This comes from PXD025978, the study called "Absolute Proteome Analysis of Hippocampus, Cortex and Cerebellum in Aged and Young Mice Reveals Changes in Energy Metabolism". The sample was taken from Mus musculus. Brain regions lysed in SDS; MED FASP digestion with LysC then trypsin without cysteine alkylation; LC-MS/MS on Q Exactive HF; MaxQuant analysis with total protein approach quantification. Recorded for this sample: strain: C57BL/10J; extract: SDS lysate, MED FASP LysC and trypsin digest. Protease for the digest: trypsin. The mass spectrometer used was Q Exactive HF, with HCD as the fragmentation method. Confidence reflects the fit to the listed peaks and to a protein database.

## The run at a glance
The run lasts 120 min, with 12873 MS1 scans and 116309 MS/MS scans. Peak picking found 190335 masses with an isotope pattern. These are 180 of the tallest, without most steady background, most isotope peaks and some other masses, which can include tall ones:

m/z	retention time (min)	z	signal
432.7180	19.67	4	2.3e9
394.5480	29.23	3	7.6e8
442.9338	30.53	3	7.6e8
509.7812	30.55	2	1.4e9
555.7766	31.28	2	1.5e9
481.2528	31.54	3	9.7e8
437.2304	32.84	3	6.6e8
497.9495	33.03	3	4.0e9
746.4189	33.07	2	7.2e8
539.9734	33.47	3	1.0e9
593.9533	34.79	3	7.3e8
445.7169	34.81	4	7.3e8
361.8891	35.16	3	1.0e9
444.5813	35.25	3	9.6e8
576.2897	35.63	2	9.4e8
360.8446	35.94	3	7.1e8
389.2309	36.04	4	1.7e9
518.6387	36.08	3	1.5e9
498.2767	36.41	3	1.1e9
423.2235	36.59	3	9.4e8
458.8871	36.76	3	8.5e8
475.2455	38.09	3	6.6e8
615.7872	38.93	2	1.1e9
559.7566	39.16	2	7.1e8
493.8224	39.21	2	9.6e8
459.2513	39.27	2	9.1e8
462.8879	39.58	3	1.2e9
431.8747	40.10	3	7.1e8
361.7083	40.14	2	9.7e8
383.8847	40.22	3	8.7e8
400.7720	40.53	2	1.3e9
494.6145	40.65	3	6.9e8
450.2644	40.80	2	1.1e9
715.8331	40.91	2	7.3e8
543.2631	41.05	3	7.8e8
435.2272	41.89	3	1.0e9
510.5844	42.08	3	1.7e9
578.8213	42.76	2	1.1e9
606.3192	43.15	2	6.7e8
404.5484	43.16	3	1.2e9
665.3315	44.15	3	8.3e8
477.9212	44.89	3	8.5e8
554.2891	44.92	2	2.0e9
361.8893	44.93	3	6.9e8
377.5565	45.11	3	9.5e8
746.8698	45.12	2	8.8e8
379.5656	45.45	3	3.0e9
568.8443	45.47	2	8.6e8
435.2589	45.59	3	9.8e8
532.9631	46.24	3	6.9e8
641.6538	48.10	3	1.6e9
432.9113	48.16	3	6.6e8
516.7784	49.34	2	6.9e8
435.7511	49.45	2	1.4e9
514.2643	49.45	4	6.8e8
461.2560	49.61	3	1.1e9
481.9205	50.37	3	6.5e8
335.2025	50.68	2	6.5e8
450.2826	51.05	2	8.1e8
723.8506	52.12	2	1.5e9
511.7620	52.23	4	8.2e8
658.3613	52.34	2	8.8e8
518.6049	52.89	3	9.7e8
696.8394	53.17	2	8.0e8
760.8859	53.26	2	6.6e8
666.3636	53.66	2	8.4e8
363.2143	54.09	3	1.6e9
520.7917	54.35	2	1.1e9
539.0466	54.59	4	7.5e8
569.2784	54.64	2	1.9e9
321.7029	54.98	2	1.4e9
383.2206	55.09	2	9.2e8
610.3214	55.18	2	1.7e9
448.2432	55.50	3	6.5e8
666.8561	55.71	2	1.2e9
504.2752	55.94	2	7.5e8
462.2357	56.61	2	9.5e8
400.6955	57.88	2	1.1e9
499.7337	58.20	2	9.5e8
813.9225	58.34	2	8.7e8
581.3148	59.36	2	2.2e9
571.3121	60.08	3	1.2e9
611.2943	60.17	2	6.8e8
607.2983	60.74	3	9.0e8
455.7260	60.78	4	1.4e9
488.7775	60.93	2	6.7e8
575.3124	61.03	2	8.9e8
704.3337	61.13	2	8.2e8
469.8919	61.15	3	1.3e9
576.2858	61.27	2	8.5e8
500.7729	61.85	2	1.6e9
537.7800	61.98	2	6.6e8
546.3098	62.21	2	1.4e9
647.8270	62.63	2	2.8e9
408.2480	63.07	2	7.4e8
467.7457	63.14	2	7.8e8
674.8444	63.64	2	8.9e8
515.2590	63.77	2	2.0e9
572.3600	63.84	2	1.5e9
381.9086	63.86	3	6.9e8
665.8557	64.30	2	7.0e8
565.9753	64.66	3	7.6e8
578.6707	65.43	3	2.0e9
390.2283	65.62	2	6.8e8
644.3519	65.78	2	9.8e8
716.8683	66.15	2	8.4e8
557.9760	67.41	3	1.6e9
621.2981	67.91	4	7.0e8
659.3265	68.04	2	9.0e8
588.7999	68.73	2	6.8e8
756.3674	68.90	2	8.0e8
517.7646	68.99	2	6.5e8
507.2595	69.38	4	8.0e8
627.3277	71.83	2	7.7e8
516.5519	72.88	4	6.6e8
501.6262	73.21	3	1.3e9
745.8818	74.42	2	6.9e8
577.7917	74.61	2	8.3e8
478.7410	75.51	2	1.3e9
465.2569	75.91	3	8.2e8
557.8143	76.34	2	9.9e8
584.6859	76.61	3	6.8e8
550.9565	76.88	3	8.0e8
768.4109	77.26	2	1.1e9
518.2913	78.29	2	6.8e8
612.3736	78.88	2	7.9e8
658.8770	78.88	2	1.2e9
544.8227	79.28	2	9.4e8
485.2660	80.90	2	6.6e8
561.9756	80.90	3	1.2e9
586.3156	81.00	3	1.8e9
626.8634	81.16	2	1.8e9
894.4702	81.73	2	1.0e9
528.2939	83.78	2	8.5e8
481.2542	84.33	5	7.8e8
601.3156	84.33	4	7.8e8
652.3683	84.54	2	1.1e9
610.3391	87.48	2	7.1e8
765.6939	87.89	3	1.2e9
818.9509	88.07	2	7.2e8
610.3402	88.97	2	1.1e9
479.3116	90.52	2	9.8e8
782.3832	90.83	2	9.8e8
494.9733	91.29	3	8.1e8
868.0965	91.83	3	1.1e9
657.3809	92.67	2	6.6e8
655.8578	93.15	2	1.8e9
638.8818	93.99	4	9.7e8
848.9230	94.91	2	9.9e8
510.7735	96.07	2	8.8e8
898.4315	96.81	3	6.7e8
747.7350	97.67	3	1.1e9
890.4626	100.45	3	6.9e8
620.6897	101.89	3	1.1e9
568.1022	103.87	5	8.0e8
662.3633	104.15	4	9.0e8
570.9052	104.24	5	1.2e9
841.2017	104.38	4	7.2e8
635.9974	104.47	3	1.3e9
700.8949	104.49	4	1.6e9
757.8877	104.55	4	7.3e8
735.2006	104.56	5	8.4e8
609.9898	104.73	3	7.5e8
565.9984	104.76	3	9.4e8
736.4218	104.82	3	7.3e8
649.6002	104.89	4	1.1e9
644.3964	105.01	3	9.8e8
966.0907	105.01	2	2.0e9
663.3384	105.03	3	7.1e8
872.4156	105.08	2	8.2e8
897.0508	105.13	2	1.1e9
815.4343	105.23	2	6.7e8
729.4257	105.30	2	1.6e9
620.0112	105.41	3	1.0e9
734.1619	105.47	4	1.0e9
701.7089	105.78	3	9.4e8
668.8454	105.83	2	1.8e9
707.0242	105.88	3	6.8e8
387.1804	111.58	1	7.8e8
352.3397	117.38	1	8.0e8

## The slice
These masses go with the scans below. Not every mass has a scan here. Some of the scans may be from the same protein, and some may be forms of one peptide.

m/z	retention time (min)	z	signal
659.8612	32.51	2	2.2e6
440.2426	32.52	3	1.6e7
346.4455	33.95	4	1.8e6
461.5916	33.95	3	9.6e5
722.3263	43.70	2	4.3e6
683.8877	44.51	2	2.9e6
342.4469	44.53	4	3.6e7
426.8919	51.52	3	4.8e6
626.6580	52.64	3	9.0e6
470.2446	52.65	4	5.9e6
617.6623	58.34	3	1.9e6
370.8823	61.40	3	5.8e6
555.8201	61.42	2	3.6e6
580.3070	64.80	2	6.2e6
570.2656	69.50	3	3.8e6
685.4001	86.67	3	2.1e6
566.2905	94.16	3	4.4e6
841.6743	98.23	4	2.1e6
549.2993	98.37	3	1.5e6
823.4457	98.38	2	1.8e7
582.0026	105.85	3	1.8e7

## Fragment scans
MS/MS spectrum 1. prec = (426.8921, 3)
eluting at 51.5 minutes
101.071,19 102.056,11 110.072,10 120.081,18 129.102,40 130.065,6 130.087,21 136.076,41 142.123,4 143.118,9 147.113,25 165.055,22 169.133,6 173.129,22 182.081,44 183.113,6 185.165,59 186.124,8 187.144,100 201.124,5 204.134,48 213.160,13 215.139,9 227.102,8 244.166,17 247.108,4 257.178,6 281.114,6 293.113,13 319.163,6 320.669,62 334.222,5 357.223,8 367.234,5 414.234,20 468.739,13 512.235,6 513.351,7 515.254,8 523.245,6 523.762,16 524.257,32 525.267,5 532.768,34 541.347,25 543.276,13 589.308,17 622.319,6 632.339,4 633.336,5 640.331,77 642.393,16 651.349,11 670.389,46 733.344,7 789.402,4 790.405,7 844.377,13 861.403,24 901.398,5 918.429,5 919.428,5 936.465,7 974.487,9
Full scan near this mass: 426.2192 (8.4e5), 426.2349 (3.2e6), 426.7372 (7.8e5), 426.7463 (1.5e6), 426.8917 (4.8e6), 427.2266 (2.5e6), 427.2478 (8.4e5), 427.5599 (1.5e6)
Likeliest peptide: TLQFRQWN[Deamidated]GK [0.99]
Protein: Apoptosis-inducing factor 1, mitochondrial (Aifm1, Q9Z0X1)
Annotation:
| m/z | ion |
|---|---|
| 101.071 | immonium Q |
| 120.081 | immonium F |
| 129.102 | y1-H2O |
| 130.087 | y1-NH3 |
| 147.113 | y1 |
| 186.124 | y2-H2O |
| 187.144 | a2 |
| 204.134 | y2 |
| 215.139 | b2 |
| 319.163 | y3 |
| 468.739 | y7^2 |
| 524.257 | y8-NH3^2 |
| 532.768 | y8^2 |
| 589.308 | y9^2 |
| 789.402 | y6 |
| 936.465 | y7 |

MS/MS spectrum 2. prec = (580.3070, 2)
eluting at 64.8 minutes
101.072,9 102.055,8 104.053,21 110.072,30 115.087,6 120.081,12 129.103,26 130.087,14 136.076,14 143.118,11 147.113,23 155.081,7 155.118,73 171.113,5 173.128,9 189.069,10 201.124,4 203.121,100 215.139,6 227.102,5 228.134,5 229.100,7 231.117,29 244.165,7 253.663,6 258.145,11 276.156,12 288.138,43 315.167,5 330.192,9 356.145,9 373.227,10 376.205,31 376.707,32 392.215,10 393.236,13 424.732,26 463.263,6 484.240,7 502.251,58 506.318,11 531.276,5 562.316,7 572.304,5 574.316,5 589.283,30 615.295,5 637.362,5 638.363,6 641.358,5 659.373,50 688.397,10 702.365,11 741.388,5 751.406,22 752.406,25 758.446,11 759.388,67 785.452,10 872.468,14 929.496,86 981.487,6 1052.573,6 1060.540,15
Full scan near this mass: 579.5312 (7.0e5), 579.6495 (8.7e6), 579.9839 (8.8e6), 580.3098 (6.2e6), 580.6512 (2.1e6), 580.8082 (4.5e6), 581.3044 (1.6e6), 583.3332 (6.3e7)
Likeliest peptide: VMGLGLSPEEK [0.99]
Protein: Apoptosis-inducing factor 1, mitochondrial (Aifm1, Q9Z0X1)
Annotation:
| m/z | ion |
|---|---|
| 102.055 | immonium E |
| 104.053 | immonium M |
| 129.103 | y1-H2O |
| 130.087 | y1-NH3 |
| 143.118 | internal GL-CO |
| 147.113 | y1 |
| 171.113 | internal GL |
| 173.128 | internal LS-CO |
| 189.069 | internal MG |
| 201.124 | internal LS |
| 203.121 | a2 |
| 227.102 | internal PE |
| 228.134 | internal GLG |
| 231.117 | b2 |
| 258.145 | y2-H2O |
| 276.156 | y2 |
| 288.138 | b3 |
| 356.145 | internal PEE |
| 484.240 | y4-H2O |
| 502.251 | y4 |
| 589.283 | y5 |
| 702.365 | y6 |
| 759.388 | y7 |
| 872.468 | y8 |
| 929.496 | y9 |
| 1060.540 | y10 |

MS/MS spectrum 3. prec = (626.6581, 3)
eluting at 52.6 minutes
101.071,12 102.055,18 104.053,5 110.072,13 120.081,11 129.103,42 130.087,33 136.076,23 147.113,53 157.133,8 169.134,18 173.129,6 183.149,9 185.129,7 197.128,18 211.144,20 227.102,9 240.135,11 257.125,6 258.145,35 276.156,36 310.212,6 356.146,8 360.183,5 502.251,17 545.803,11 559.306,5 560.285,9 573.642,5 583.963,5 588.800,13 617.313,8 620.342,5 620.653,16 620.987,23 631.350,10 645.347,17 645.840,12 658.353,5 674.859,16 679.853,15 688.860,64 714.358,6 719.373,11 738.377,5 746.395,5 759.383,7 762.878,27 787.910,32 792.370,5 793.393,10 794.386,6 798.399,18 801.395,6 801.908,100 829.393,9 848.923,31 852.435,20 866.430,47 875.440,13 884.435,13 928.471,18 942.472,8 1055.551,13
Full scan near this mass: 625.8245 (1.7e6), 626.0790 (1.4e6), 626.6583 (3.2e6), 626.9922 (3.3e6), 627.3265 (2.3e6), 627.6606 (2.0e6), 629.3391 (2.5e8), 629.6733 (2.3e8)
Relative to scan 2, the neutral mass is about 718.35 Da heavier. The peaks in common include scan 2's y1, y2, y4 and y7.
Likeliest peptide: RYNERVMGLGLSPEEK [0.99]
Protein: Apoptosis-inducing factor 1, mitochondrial (Aifm1, Q9Z0X1)
Annotation:
| m/z | ion |
|---|---|
| 102.055 | immonium E |
| 104.053 | immonium M |
| 129.103 | y1-H2O |
| 130.087 | y1-NH3 |
| 136.076 | immonium Y |
| 147.113 | y1 |
| 227.102 | internal PE |
| 258.145 | y2-H2O |
| 276.156 | y2 |
| 356.146 | internal PEE |
| 360.183 | b5^2 |
| 502.251 | y4 |
| 560.285 | b9^2 |
| 588.800 | b10^2 |
| 620.653 | prec-H2O^3 |
| 620.987 | prec-NH3^3 |
| 645.347 | b11^2 |
| 658.353 | y12^2 |
| 679.853 | b12-H2O^2 |
| 688.860 | b12^2 |
| 714.358 | y13-NH3^2 |
| 759.383 | y7 |
| 793.393 | b14-NH3^2 |
| 801.395 | b6-NH3 |
| 801.908 | b14^2 |
| 866.430 | b15^2 |

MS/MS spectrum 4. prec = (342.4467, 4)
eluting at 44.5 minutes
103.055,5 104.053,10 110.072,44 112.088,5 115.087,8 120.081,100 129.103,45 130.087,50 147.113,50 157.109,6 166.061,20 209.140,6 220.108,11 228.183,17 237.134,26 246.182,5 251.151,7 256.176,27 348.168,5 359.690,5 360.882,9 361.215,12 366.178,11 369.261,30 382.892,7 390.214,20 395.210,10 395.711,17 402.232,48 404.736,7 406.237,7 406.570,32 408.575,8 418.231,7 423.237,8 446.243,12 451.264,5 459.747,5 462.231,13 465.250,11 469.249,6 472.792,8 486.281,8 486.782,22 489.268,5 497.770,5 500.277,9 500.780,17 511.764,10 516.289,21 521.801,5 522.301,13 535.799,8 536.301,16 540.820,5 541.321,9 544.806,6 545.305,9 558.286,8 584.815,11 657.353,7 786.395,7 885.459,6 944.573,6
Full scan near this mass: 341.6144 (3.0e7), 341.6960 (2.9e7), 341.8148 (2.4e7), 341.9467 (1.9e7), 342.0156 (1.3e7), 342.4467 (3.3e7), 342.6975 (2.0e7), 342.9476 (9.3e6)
Likeliest peptide: VVHLDVRGNMVK [0.99]
Protein: Apoptosis-inducing factor 1, mitochondrial (Aifm1, Q9Z0X1)
Annotation:
| m/z | ion |
|---|---|
| 104.053 | immonium M |
| 110.072 | immonium H |
| 112.088 | immonium R-NH3 |
| 129.103 | y1-H2O |
| 130.087 | y1-NH3 |
| 147.113 | y1 |
| 246.182 | y2 |
| 366.178 | internal HLD |
| 390.214 | y10^3 |
| 402.232 | y7^2 |
| 423.237 | y11^3 |
| 459.747 | y8^2 |
| 516.289 | y9^2 |
| 584.815 | y10^2 |

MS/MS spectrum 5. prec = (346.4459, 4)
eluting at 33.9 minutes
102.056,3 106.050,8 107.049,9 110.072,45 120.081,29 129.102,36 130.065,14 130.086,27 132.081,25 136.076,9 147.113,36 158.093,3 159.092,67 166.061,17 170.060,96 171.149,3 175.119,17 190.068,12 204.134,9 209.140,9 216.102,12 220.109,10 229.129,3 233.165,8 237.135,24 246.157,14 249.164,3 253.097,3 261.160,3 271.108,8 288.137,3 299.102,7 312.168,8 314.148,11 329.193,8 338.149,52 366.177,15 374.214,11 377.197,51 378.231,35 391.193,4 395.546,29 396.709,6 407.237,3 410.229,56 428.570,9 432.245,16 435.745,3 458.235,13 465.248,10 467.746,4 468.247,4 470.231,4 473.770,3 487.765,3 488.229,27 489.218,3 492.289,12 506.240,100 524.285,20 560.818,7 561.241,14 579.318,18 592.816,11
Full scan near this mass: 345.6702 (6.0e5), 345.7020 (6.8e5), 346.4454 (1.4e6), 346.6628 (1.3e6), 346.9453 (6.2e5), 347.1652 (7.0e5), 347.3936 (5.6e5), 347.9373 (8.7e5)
Against scan 4, this peptide measures about 16.00 Da heavier. The peaks in common include scan 4's y1. Shifted by that mass, divided by the ion's charge: scan 4's y7^2 to 410.229, y8^2 to 467.746, y9^2 to 524.285, y10^2 to 592.816, y10^3 to 395.546.
Likeliest peptide: VVHLDVRGNM[Oxidation]VK [0.98]
Protein: Apoptosis-inducing factor 1, mitochondrial (Aifm1, Q9Z0X1)
Annotation:
| m/z | ion |
|---|---|
| 110.072 | immonium H |
| 129.102 | y1-H2O |
| 130.086 | y1-NH3 |
| 147.113 | y1 |
| 171.149 | a2 |
| 312.168 | y8^3 |
| 366.177 | internal HLD |
| 378.231 | y7-CH4SO^2 |
| 395.546 | y10^3 |
| 410.229 | y7^2 |
| 428.570 | y11^3 |
| 435.745 | y8-CH4SO^2 |
| 465.248 | internal VHLD |
| 467.746 | y8^2 |
| 468.247 | y8^2+i |
| 492.289 | y9-CH4SO^2 |
| 524.285 | y9^2 |
| 560.818 | y10-CH4SO^2 |
| 592.816 | y10^2 |

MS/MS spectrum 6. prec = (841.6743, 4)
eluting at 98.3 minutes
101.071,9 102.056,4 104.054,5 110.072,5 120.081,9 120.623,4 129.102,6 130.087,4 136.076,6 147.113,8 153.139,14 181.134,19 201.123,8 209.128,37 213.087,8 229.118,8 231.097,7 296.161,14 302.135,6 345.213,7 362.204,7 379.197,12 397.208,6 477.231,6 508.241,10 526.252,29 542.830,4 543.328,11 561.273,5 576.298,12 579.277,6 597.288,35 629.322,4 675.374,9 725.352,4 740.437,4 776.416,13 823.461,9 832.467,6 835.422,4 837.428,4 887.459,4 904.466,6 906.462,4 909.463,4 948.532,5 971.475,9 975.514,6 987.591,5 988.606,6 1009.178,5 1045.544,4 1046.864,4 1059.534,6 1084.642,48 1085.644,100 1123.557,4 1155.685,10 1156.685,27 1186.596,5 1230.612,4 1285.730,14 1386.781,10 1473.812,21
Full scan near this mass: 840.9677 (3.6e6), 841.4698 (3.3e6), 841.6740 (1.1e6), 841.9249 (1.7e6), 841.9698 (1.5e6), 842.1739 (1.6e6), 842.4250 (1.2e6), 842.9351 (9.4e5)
Likeliest peptide: ETIGDLTILNAQLRHGGTYTCMAQTVVDGASK [0.90]
Protein: Contactin-2 (Cntn2, Q61330)
Annotation:
| m/z | ion |
|---|---|
| 101.071 | immonium Q |
| 102.056 | a1 |
| 104.054 | immonium M |
| 110.072 | immonium H |
| 129.102 | y1-H2O |
| 130.087 | y1-NH3 |
| 136.076 | immonium Y |
| 147.113 | y1 |
| 213.087 | b2-H2O |
| 231.097 | b2 |
| 362.204 | y4 |
| 477.231 | y5 |
| 576.298 | y6 |
| 629.322 | b6 |
| 675.374 | y7 |
| 776.416 | y8 |
| 837.428 | prec-NH3^4 |
| 887.459 | y9-NH3 |
| 904.466 | y9 |
| 975.514 | y10 |
| 1230.612 | b23^2 |

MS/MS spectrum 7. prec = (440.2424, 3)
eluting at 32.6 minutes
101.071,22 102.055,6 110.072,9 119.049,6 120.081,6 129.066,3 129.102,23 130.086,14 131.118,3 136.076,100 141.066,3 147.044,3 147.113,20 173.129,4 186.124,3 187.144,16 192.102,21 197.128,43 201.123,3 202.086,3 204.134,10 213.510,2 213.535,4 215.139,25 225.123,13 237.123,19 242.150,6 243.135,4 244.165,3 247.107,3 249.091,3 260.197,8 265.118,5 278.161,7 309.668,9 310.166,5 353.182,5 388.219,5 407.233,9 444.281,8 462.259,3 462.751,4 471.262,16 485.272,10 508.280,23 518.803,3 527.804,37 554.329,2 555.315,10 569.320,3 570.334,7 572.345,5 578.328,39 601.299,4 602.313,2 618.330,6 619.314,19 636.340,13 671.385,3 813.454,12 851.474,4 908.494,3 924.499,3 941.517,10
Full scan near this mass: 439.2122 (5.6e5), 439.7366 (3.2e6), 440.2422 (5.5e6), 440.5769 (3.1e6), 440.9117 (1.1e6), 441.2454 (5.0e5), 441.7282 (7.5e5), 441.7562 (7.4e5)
Likeliest peptide: YTLQARTPPSGK [0.99]
Protein: Contactin-2 (Cntn2, Q61330)
Annotation:
| m/z | ion |
|---|---|
| 101.071 | immonium Q |
| 129.102 | y1-H2O |
| 130.086 | y1-NH3 |
| 136.076 | immonium Y |
| 147.113 | y1 |
| 186.124 | y2-H2O |
| 187.144 | internal TL-CO |
| 197.128 | internal TL-H2O |
| 204.134 | y2 |
| 215.139 | internal TL |
| 237.123 | a2 |
| 242.150 | internal LQ |
| 247.107 | b2-H2O |
| 265.118 | b2 |
| 388.219 | y4 |
| 407.233 | y8^2 |
| 462.259 | y9-H2O^2 |
| 462.751 | y9-NH3^2 |
| 471.262 | y9^2 |
| 485.272 | y5 |
| 518.803 | y10-H2O^2 |
| 527.804 | y10^2 |
| 569.320 | y11-H2O^2 |
| 578.328 | y11^2 |
| 813.454 | y8 |
| 924.499 | y9-NH3 |
| 941.517 | y9 |

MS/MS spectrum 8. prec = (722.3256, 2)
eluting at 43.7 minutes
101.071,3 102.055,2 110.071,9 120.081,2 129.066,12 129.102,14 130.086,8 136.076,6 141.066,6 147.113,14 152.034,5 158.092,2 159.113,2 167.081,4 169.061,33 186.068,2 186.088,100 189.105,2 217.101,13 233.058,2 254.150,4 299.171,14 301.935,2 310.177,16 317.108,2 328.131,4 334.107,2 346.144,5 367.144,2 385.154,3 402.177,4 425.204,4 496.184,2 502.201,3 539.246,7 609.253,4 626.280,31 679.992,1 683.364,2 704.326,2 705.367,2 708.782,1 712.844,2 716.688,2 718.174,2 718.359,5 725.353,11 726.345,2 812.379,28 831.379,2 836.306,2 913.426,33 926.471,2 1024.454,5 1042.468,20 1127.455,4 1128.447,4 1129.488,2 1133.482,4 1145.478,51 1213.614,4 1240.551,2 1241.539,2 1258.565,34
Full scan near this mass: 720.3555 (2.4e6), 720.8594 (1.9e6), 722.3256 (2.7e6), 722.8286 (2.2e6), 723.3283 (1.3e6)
Likeliest peptide: GQLCETSVSNDYK [0.99]
Protein: Protein arginine N-methyltransferase 8 (Prmt8, Q6PAK3)
Annotation:
| m/z | ion |
|---|---|
| 101.071 | immonium Q |
| 102.055 | immonium E |
| 129.102 | y1-H2O |
| 130.086 | y1-NH3 |
| 136.076 | immonium Y |
| 147.113 | y1 |
| 158.092 | a2 |
| 169.061 | b2-NH3 |
| 186.088 | b2 |
| 189.105 | internal LC-CO |
| 217.101 | internal LC |
| 233.058 | internal CE |
| 299.171 | b3 |
| 310.177 | y2 |
| 317.108 | internal SND |
| 328.131 | internal LCE-H2O |
| 334.107 | internal CET |
| 346.144 | internal LCE |
| 385.154 | b4-NH3 |
| 402.177 | b4 |
| 425.204 | y3 |
| 539.246 | y4 |
| 609.253 | y5-NH3 |
| 626.280 | y5 |
| 725.353 | y6 |
| 812.379 | y7 |
| 913.426 | y8 |
| 1024.454 | y9-H2O |
| 1042.468 | y9 |
| 1128.447 | y10-NH3 |
| 1145.478 | y10 |
| 1240.551 | y11-H2O |
| 1241.539 | y11-NH3 |
| 1258.565 | y11 |

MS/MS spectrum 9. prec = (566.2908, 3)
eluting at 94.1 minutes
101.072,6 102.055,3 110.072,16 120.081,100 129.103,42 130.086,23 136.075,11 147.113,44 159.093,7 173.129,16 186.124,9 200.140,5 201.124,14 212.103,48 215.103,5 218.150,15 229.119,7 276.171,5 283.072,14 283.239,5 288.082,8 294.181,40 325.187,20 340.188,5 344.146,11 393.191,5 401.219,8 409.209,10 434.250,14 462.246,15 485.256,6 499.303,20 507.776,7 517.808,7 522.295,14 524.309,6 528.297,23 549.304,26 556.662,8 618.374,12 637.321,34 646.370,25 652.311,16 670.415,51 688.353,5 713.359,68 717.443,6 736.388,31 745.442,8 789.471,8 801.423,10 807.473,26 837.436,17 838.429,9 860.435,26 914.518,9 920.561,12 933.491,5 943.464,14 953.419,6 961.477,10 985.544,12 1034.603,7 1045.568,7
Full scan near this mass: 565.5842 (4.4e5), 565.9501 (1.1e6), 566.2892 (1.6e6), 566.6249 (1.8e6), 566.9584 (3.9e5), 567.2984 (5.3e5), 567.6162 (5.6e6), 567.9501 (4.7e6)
Likeliest peptide: NVRDLDFTVDLDFK [0.99]
Protein: Protein arginine N-methyltransferase 8 (Prmt8, Q6PAK3)
Annotation:
| m/z | ion |
|---|---|
| 120.081 | immonium F |
| 129.103 | y1-H2O |
| 130.086 | y1-NH3 |
| 147.113 | y1 |
| 173.129 | internal TV-CO |
| 186.124 | a2 |
| 201.124 | internal TV |
| 215.103 | internal VD |
| 229.119 | internal DL |
| 276.171 | y2-H2O |
| 294.181 | y2 |
| 344.146 | internal DLD |
| 409.209 | y3 |
| 522.295 | y4 |
| 637.321 | y5 |
| 713.359 | b6 |
| 736.388 | y6 |
| 837.436 | y7 |
| 860.435 | b7 |
| 943.464 | b8-H2O |
| 961.477 | b8 |

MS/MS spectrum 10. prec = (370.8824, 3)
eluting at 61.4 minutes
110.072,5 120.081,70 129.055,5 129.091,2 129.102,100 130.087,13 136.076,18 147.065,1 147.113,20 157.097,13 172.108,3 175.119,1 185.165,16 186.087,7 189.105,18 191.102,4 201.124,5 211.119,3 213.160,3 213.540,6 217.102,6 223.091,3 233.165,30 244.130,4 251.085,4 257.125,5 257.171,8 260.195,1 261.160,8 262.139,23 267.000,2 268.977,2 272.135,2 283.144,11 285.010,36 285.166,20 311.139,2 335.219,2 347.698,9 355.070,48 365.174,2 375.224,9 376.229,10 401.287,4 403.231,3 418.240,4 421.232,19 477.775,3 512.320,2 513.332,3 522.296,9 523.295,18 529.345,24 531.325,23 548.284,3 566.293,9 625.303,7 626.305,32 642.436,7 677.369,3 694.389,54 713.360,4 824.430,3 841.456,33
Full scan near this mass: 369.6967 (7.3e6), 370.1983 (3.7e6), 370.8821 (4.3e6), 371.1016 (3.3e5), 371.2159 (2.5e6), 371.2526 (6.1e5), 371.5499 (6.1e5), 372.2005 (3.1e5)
Likeliest peptide: GVIFYLRDK [0.99]
Protein: Apoptosis-inducing factor 1, mitochondrial (Aifm1, Q9Z0X1)
Annotation:
| m/z | ion |
|---|---|
| 120.081 | immonium F |
| 129.102 | a2 |
| 130.087 | y1-NH3 |
| 136.076 | immonium Y |
| 147.113 | y1 |
| 157.097 | b2 |
| 185.165 | internal VI-CO |
| 213.160 | internal VI |
| 233.165 | internal IF-CO |
| 244.130 | y2-H2O |
| 261.160 | internal IF |
| 262.139 | y2 |
| 272.135 | internal RD |
| 283.144 | internal FY-CO |
| 311.139 | internal FY |
| 347.698 | y5^2 |
| 418.240 | y3 |
| 421.232 | y6^2 |
| 477.775 | y7^2 |
| 523.295 | internal VIFY |
| 531.325 | y4 |
| 548.284 | internal YLRD |
| 677.369 | y5-NH3 |
| 694.389 | y5 |
| 824.430 | y6-NH3 |
| 841.456 | y6 |

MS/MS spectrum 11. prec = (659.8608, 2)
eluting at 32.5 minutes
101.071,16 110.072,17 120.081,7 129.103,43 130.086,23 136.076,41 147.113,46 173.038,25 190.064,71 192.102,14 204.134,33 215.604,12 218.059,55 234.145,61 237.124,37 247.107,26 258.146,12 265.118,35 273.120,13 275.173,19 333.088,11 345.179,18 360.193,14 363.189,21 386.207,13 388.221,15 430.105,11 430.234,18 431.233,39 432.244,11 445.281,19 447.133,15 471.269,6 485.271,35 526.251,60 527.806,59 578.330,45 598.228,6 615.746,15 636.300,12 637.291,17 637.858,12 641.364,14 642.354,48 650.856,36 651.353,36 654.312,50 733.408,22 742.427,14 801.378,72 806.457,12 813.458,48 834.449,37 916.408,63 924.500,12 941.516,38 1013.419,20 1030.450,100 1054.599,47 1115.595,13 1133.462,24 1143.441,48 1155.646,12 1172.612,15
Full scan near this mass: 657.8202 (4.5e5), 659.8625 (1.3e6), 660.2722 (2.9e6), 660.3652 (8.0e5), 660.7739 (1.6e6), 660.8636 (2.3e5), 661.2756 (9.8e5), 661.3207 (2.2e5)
The same neutral mass as scan 7, in a different charge state and at about the same time. The peaks in common include scan 7's y2, y4, y5, y8, y9, y9^2, y10^2 and y11^2.
Likeliest peptide: YTLQARTPPSGK [0.99]
Protein: Contactin-2 (Cntn2, Q61330)
Annotation:
| m/z | ion |
|---|---|
| 101.071 | immonium Q |
| 129.103 | y1-H2O |
| 130.086 | y1-NH3 |
| 136.076 | immonium Y |
| 147.113 | y1 |
| 204.134 | y2 |
| 237.124 | a2 |
| 247.107 | b2-H2O |
| 265.118 | b2 |
| 360.193 | b3-H2O |
| 388.221 | y4 |
| 471.269 | y9^2 |
| 485.271 | y5 |
| 527.806 | y10^2 |
| 578.330 | y11^2 |
| 650.856 | prec-H2O^2 |
| 651.353 | prec-NH3^2 |
| 733.408 | b6 |
| 742.427 | y7 |
| 806.457 | a7 |
| 813.458 | y8 |
| 834.449 | b7 |
| 924.500 | y9-NH3 |
| 941.516 | y9 |
| 1054.599 | y10 |
| 1115.595 | b10 |
| 1155.646 | y11 |
| 1172.612 | b11 |

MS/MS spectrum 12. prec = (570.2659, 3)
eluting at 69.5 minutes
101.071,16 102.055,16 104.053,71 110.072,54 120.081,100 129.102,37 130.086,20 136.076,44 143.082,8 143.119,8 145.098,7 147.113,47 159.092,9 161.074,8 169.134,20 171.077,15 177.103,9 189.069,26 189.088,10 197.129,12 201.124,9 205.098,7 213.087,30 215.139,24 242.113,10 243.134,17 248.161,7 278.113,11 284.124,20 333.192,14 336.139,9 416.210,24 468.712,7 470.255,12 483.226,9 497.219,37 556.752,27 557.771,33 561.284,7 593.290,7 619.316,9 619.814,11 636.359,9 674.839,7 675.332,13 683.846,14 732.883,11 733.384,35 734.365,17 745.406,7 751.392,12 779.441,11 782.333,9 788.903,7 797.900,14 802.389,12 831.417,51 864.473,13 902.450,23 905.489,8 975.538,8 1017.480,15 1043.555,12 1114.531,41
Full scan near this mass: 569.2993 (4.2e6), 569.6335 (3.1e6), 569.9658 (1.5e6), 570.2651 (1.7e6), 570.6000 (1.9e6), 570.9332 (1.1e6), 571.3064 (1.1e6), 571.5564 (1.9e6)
Likeliest peptide: MGFSTAPDAPYTHWK [0.99]
Protein: Protein arginine N-methyltransferase 8 (Prmt8, Q6PAK3)
Annotation:
| m/z | ion |
|---|---|
| 104.053 | immonium M |
| 110.072 | immonium H |
| 120.081 | immonium F |
| 129.102 | y1-H2O |
| 130.086 | y1-NH3 |
| 136.076 | immonium Y |
| 147.113 | y1 |
| 159.092 | immonium W |
| 161.074 | a2 |
| 171.077 | internal ST-H2O |
| 177.103 | internal GF-CO |
| 189.069 | b2 |
| 189.088 | internal ST |
| 205.098 | internal GF |
| 213.087 | internal PD |
| 284.124 | internal APD |
| 333.192 | y2 |
| 336.139 | b3 |
| 416.210 | y6^2 |
| 470.255 | y3 |
| 557.771 | y9^2 |
| 593.290 | y10^2 |
| 734.365 | y5 |
| 831.417 | y6 |
| 902.450 | y7 |
| 1017.480 | y8 |
| 1114.531 | y9 |

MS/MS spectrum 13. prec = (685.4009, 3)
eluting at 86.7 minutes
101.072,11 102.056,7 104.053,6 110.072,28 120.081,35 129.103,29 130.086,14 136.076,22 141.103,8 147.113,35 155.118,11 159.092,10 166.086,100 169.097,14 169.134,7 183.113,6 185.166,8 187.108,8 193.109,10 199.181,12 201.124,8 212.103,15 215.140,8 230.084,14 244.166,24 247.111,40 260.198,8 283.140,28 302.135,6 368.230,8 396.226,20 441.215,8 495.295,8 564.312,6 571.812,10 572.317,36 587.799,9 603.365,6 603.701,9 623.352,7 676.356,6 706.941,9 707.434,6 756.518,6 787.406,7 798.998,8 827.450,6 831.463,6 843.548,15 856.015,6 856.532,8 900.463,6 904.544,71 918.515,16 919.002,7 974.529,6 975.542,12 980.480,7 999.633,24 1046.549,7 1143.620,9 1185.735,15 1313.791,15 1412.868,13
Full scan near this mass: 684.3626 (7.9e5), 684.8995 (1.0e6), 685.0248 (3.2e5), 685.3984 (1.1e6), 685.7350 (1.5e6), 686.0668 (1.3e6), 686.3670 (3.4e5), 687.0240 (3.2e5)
Likeliest peptide: VM[Oxidation]PNAIVQSVGVSGGRLLIK [0.99]
Protein: Apoptosis-inducing factor 1, mitochondrial (Aifm1, Q9Z0X1)
Annotation:
| m/z | ion |
|---|---|
| 101.072 | immonium Q |
| 104.053 | immonium M |
| 129.103 | y1-H2O |
| 130.086 | y1-NH3 |
| 147.113 | y1 |
| 183.113 | b2-CH4SO |
| 247.111 | b2 |
| 260.198 | y2 |
| 283.140 | internal PNA |
| 396.226 | internal PNAI |
| 495.295 | internal PNAIV |
| 603.365 | y18^3 |
| 603.701 | y18^3+i |
| 623.352 | internal PNAIVQ |
| 706.941 | y14^2 |
| 756.518 | y7 |
| 798.998 | y16^2 |
| 843.548 | y8 |
| 856.015 | y17^2 |
| 904.544 | y18^2 |
| 999.633 | y10 |
| 1185.735 | y12 |
| 1313.791 | y13 |
| 1412.868 | y14 |

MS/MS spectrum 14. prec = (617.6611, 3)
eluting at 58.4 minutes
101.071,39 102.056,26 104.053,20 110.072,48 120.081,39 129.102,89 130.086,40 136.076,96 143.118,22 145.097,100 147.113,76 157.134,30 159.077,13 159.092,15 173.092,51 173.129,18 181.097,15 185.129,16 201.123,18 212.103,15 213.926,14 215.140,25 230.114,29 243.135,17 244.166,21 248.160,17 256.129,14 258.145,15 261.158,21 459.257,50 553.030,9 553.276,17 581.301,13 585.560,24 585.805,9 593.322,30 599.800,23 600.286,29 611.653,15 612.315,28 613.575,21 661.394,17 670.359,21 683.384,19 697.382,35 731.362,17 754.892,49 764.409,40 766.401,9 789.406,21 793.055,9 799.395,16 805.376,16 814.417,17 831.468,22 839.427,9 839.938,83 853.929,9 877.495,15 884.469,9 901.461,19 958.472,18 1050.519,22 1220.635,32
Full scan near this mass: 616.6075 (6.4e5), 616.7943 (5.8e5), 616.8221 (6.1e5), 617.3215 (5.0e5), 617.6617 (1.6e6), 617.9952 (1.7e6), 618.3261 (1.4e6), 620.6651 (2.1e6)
Likeliest peptide: TAGLDSSARVTGLYPNTK [0.90]
Protein: Contactin-2 (Cntn2, Q61330)
Annotation:
| m/z | ion |
|---|---|
| 129.102 | y1-H2O |
| 130.086 | y1-NH3 |
| 136.076 | immonium Y |
| 145.097 | a2 |
| 147.113 | y1 |
| 173.092 | b2 |
| 212.103 | b3-H2O |
| 230.114 | b3 |
| 248.160 | y2 |
| 258.145 | internal VTG |
| 459.257 | y4 |
| 611.653 | prec-H2O^3 |
| 697.382 | y13^2 |
| 754.892 | y14^2 |
| 839.938 | y16^2 |

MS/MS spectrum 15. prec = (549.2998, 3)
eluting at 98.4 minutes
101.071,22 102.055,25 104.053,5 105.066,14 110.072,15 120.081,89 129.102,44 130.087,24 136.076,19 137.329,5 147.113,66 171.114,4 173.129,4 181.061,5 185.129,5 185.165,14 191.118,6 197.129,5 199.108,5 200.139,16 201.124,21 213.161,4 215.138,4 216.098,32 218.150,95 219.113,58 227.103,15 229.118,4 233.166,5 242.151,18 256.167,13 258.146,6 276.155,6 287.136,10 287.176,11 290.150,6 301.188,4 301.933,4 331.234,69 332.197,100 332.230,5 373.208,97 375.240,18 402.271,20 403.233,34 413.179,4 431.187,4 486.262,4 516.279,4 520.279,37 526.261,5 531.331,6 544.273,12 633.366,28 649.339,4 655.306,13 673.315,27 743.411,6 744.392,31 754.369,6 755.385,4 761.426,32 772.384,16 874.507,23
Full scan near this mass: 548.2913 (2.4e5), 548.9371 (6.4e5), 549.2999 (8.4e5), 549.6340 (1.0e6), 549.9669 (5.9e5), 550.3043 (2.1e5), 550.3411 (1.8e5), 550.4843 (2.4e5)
Likeliest peptide: SQASGIEVIQLFPEK [0.99]
Protein: Apoptosis-inducing factor 1, mitochondrial (Aifm1, Q9Z0X1)
Annotation:
| m/z | ion |
|---|---|
| 101.071 | immonium Q |
| 102.055 | immonium E |
| 120.081 | immonium F |
| 129.102 | y1-H2O |
| 130.087 | y1-NH3 |
| 147.113 | y1 |
| 171.114 | internal GI |
| 185.165 | internal VI-CO |
| 199.108 | internal PE-CO |
| 201.124 | internal EV-CO |
| 213.161 | internal VI |
| 216.098 | b2 |
| 227.103 | internal PE |
| 229.118 | internal EV |
| 242.151 | internal IQ |
| 258.146 | y2-H2O |
| 276.155 | y2 |
| 287.136 | b3 |
| 373.208 | y3 |
| 413.179 | b5-H2O |
| 431.187 | b5 |
| 516.279 | a6 |
| 520.279 | y4 |
| 526.261 | b6-H2O |
| 544.273 | b6 |
| 633.366 | y5 |
| 655.306 | b7-H2O |
| 673.315 | b7 |
| 743.411 | y6-H2O |
| 744.392 | y6-NH3 |
| 754.369 | b8-H2O |
| 761.426 | y6 |
| 772.384 | b8 |
| 874.507 | y7 |

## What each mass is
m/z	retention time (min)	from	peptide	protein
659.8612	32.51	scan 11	YTLQARTPPSGK	Cntn2
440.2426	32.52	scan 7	YTLQARTPPSGK	Cntn2
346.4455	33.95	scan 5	VVHLDVRGNM[Oxidation]VK	Aifm1
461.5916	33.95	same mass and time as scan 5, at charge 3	VVHLDVRGNM[Oxidation]VK	Aifm1
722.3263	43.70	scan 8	GQLCETSVSNDYK	Prmt8
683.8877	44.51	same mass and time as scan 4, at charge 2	VVHLDVRGNMVK	Aifm1
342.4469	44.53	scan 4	VVHLDVRGNMVK	Aifm1
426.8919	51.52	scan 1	TLQFRQWN[Deamidated]GK	Aifm1
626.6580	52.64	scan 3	RYNERVMGLGLSPEEK	Aifm1
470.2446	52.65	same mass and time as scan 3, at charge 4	RYNERVMGLGLSPEEK	Aifm1
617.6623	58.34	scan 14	TAGLDSSARVTGLYPNTK	Cntn2
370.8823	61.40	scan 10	GVIFYLRDK	Aifm1
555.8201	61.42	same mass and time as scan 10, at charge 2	GVIFYLRDK	Aifm1
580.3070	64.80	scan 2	VMGLGLSPEEK	Aifm1
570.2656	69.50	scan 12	MGFSTAPDAPYTHWK	Prmt8
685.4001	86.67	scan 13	VM[Oxidation]PNAIVQSVGVSGGRLLIK	Aifm1
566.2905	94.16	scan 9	NVRDLDFTVDLDFK	Prmt8
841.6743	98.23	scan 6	ETIGDLTILNAQLRHGGTYTCMAQTVVDGASK	Cntn2
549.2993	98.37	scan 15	SQASGIEVIQLFPEK	Aifm1
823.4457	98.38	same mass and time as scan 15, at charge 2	SQASGIEVIQLFPEK	Aifm1
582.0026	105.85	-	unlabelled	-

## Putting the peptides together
- Scans 1, 2, 3, 4, 5, 10, 13 and 15: 7 peptides of Apoptosis-inducing factor 1, mitochondrial (Aifm1, Q9Z0X1). These scans cover residues 93-108, 189-198, 232-243, 322-336, 362-381 and 562-570 of its 612 residues.
- Scans 6, 7, 11 and 14: 3 peptides of Contactin-2 (Cntn2, Q61330). These scans cover residues 569-600, 643-654 and 868-885 of its 1040 residues.
- Scans 8, 9 and 12: 3 peptides of Protein arginine N-methyltransferase 8 (Prmt8, Q6PAK3). These scans cover residues 322-336 and 366-392 of its 394 residues.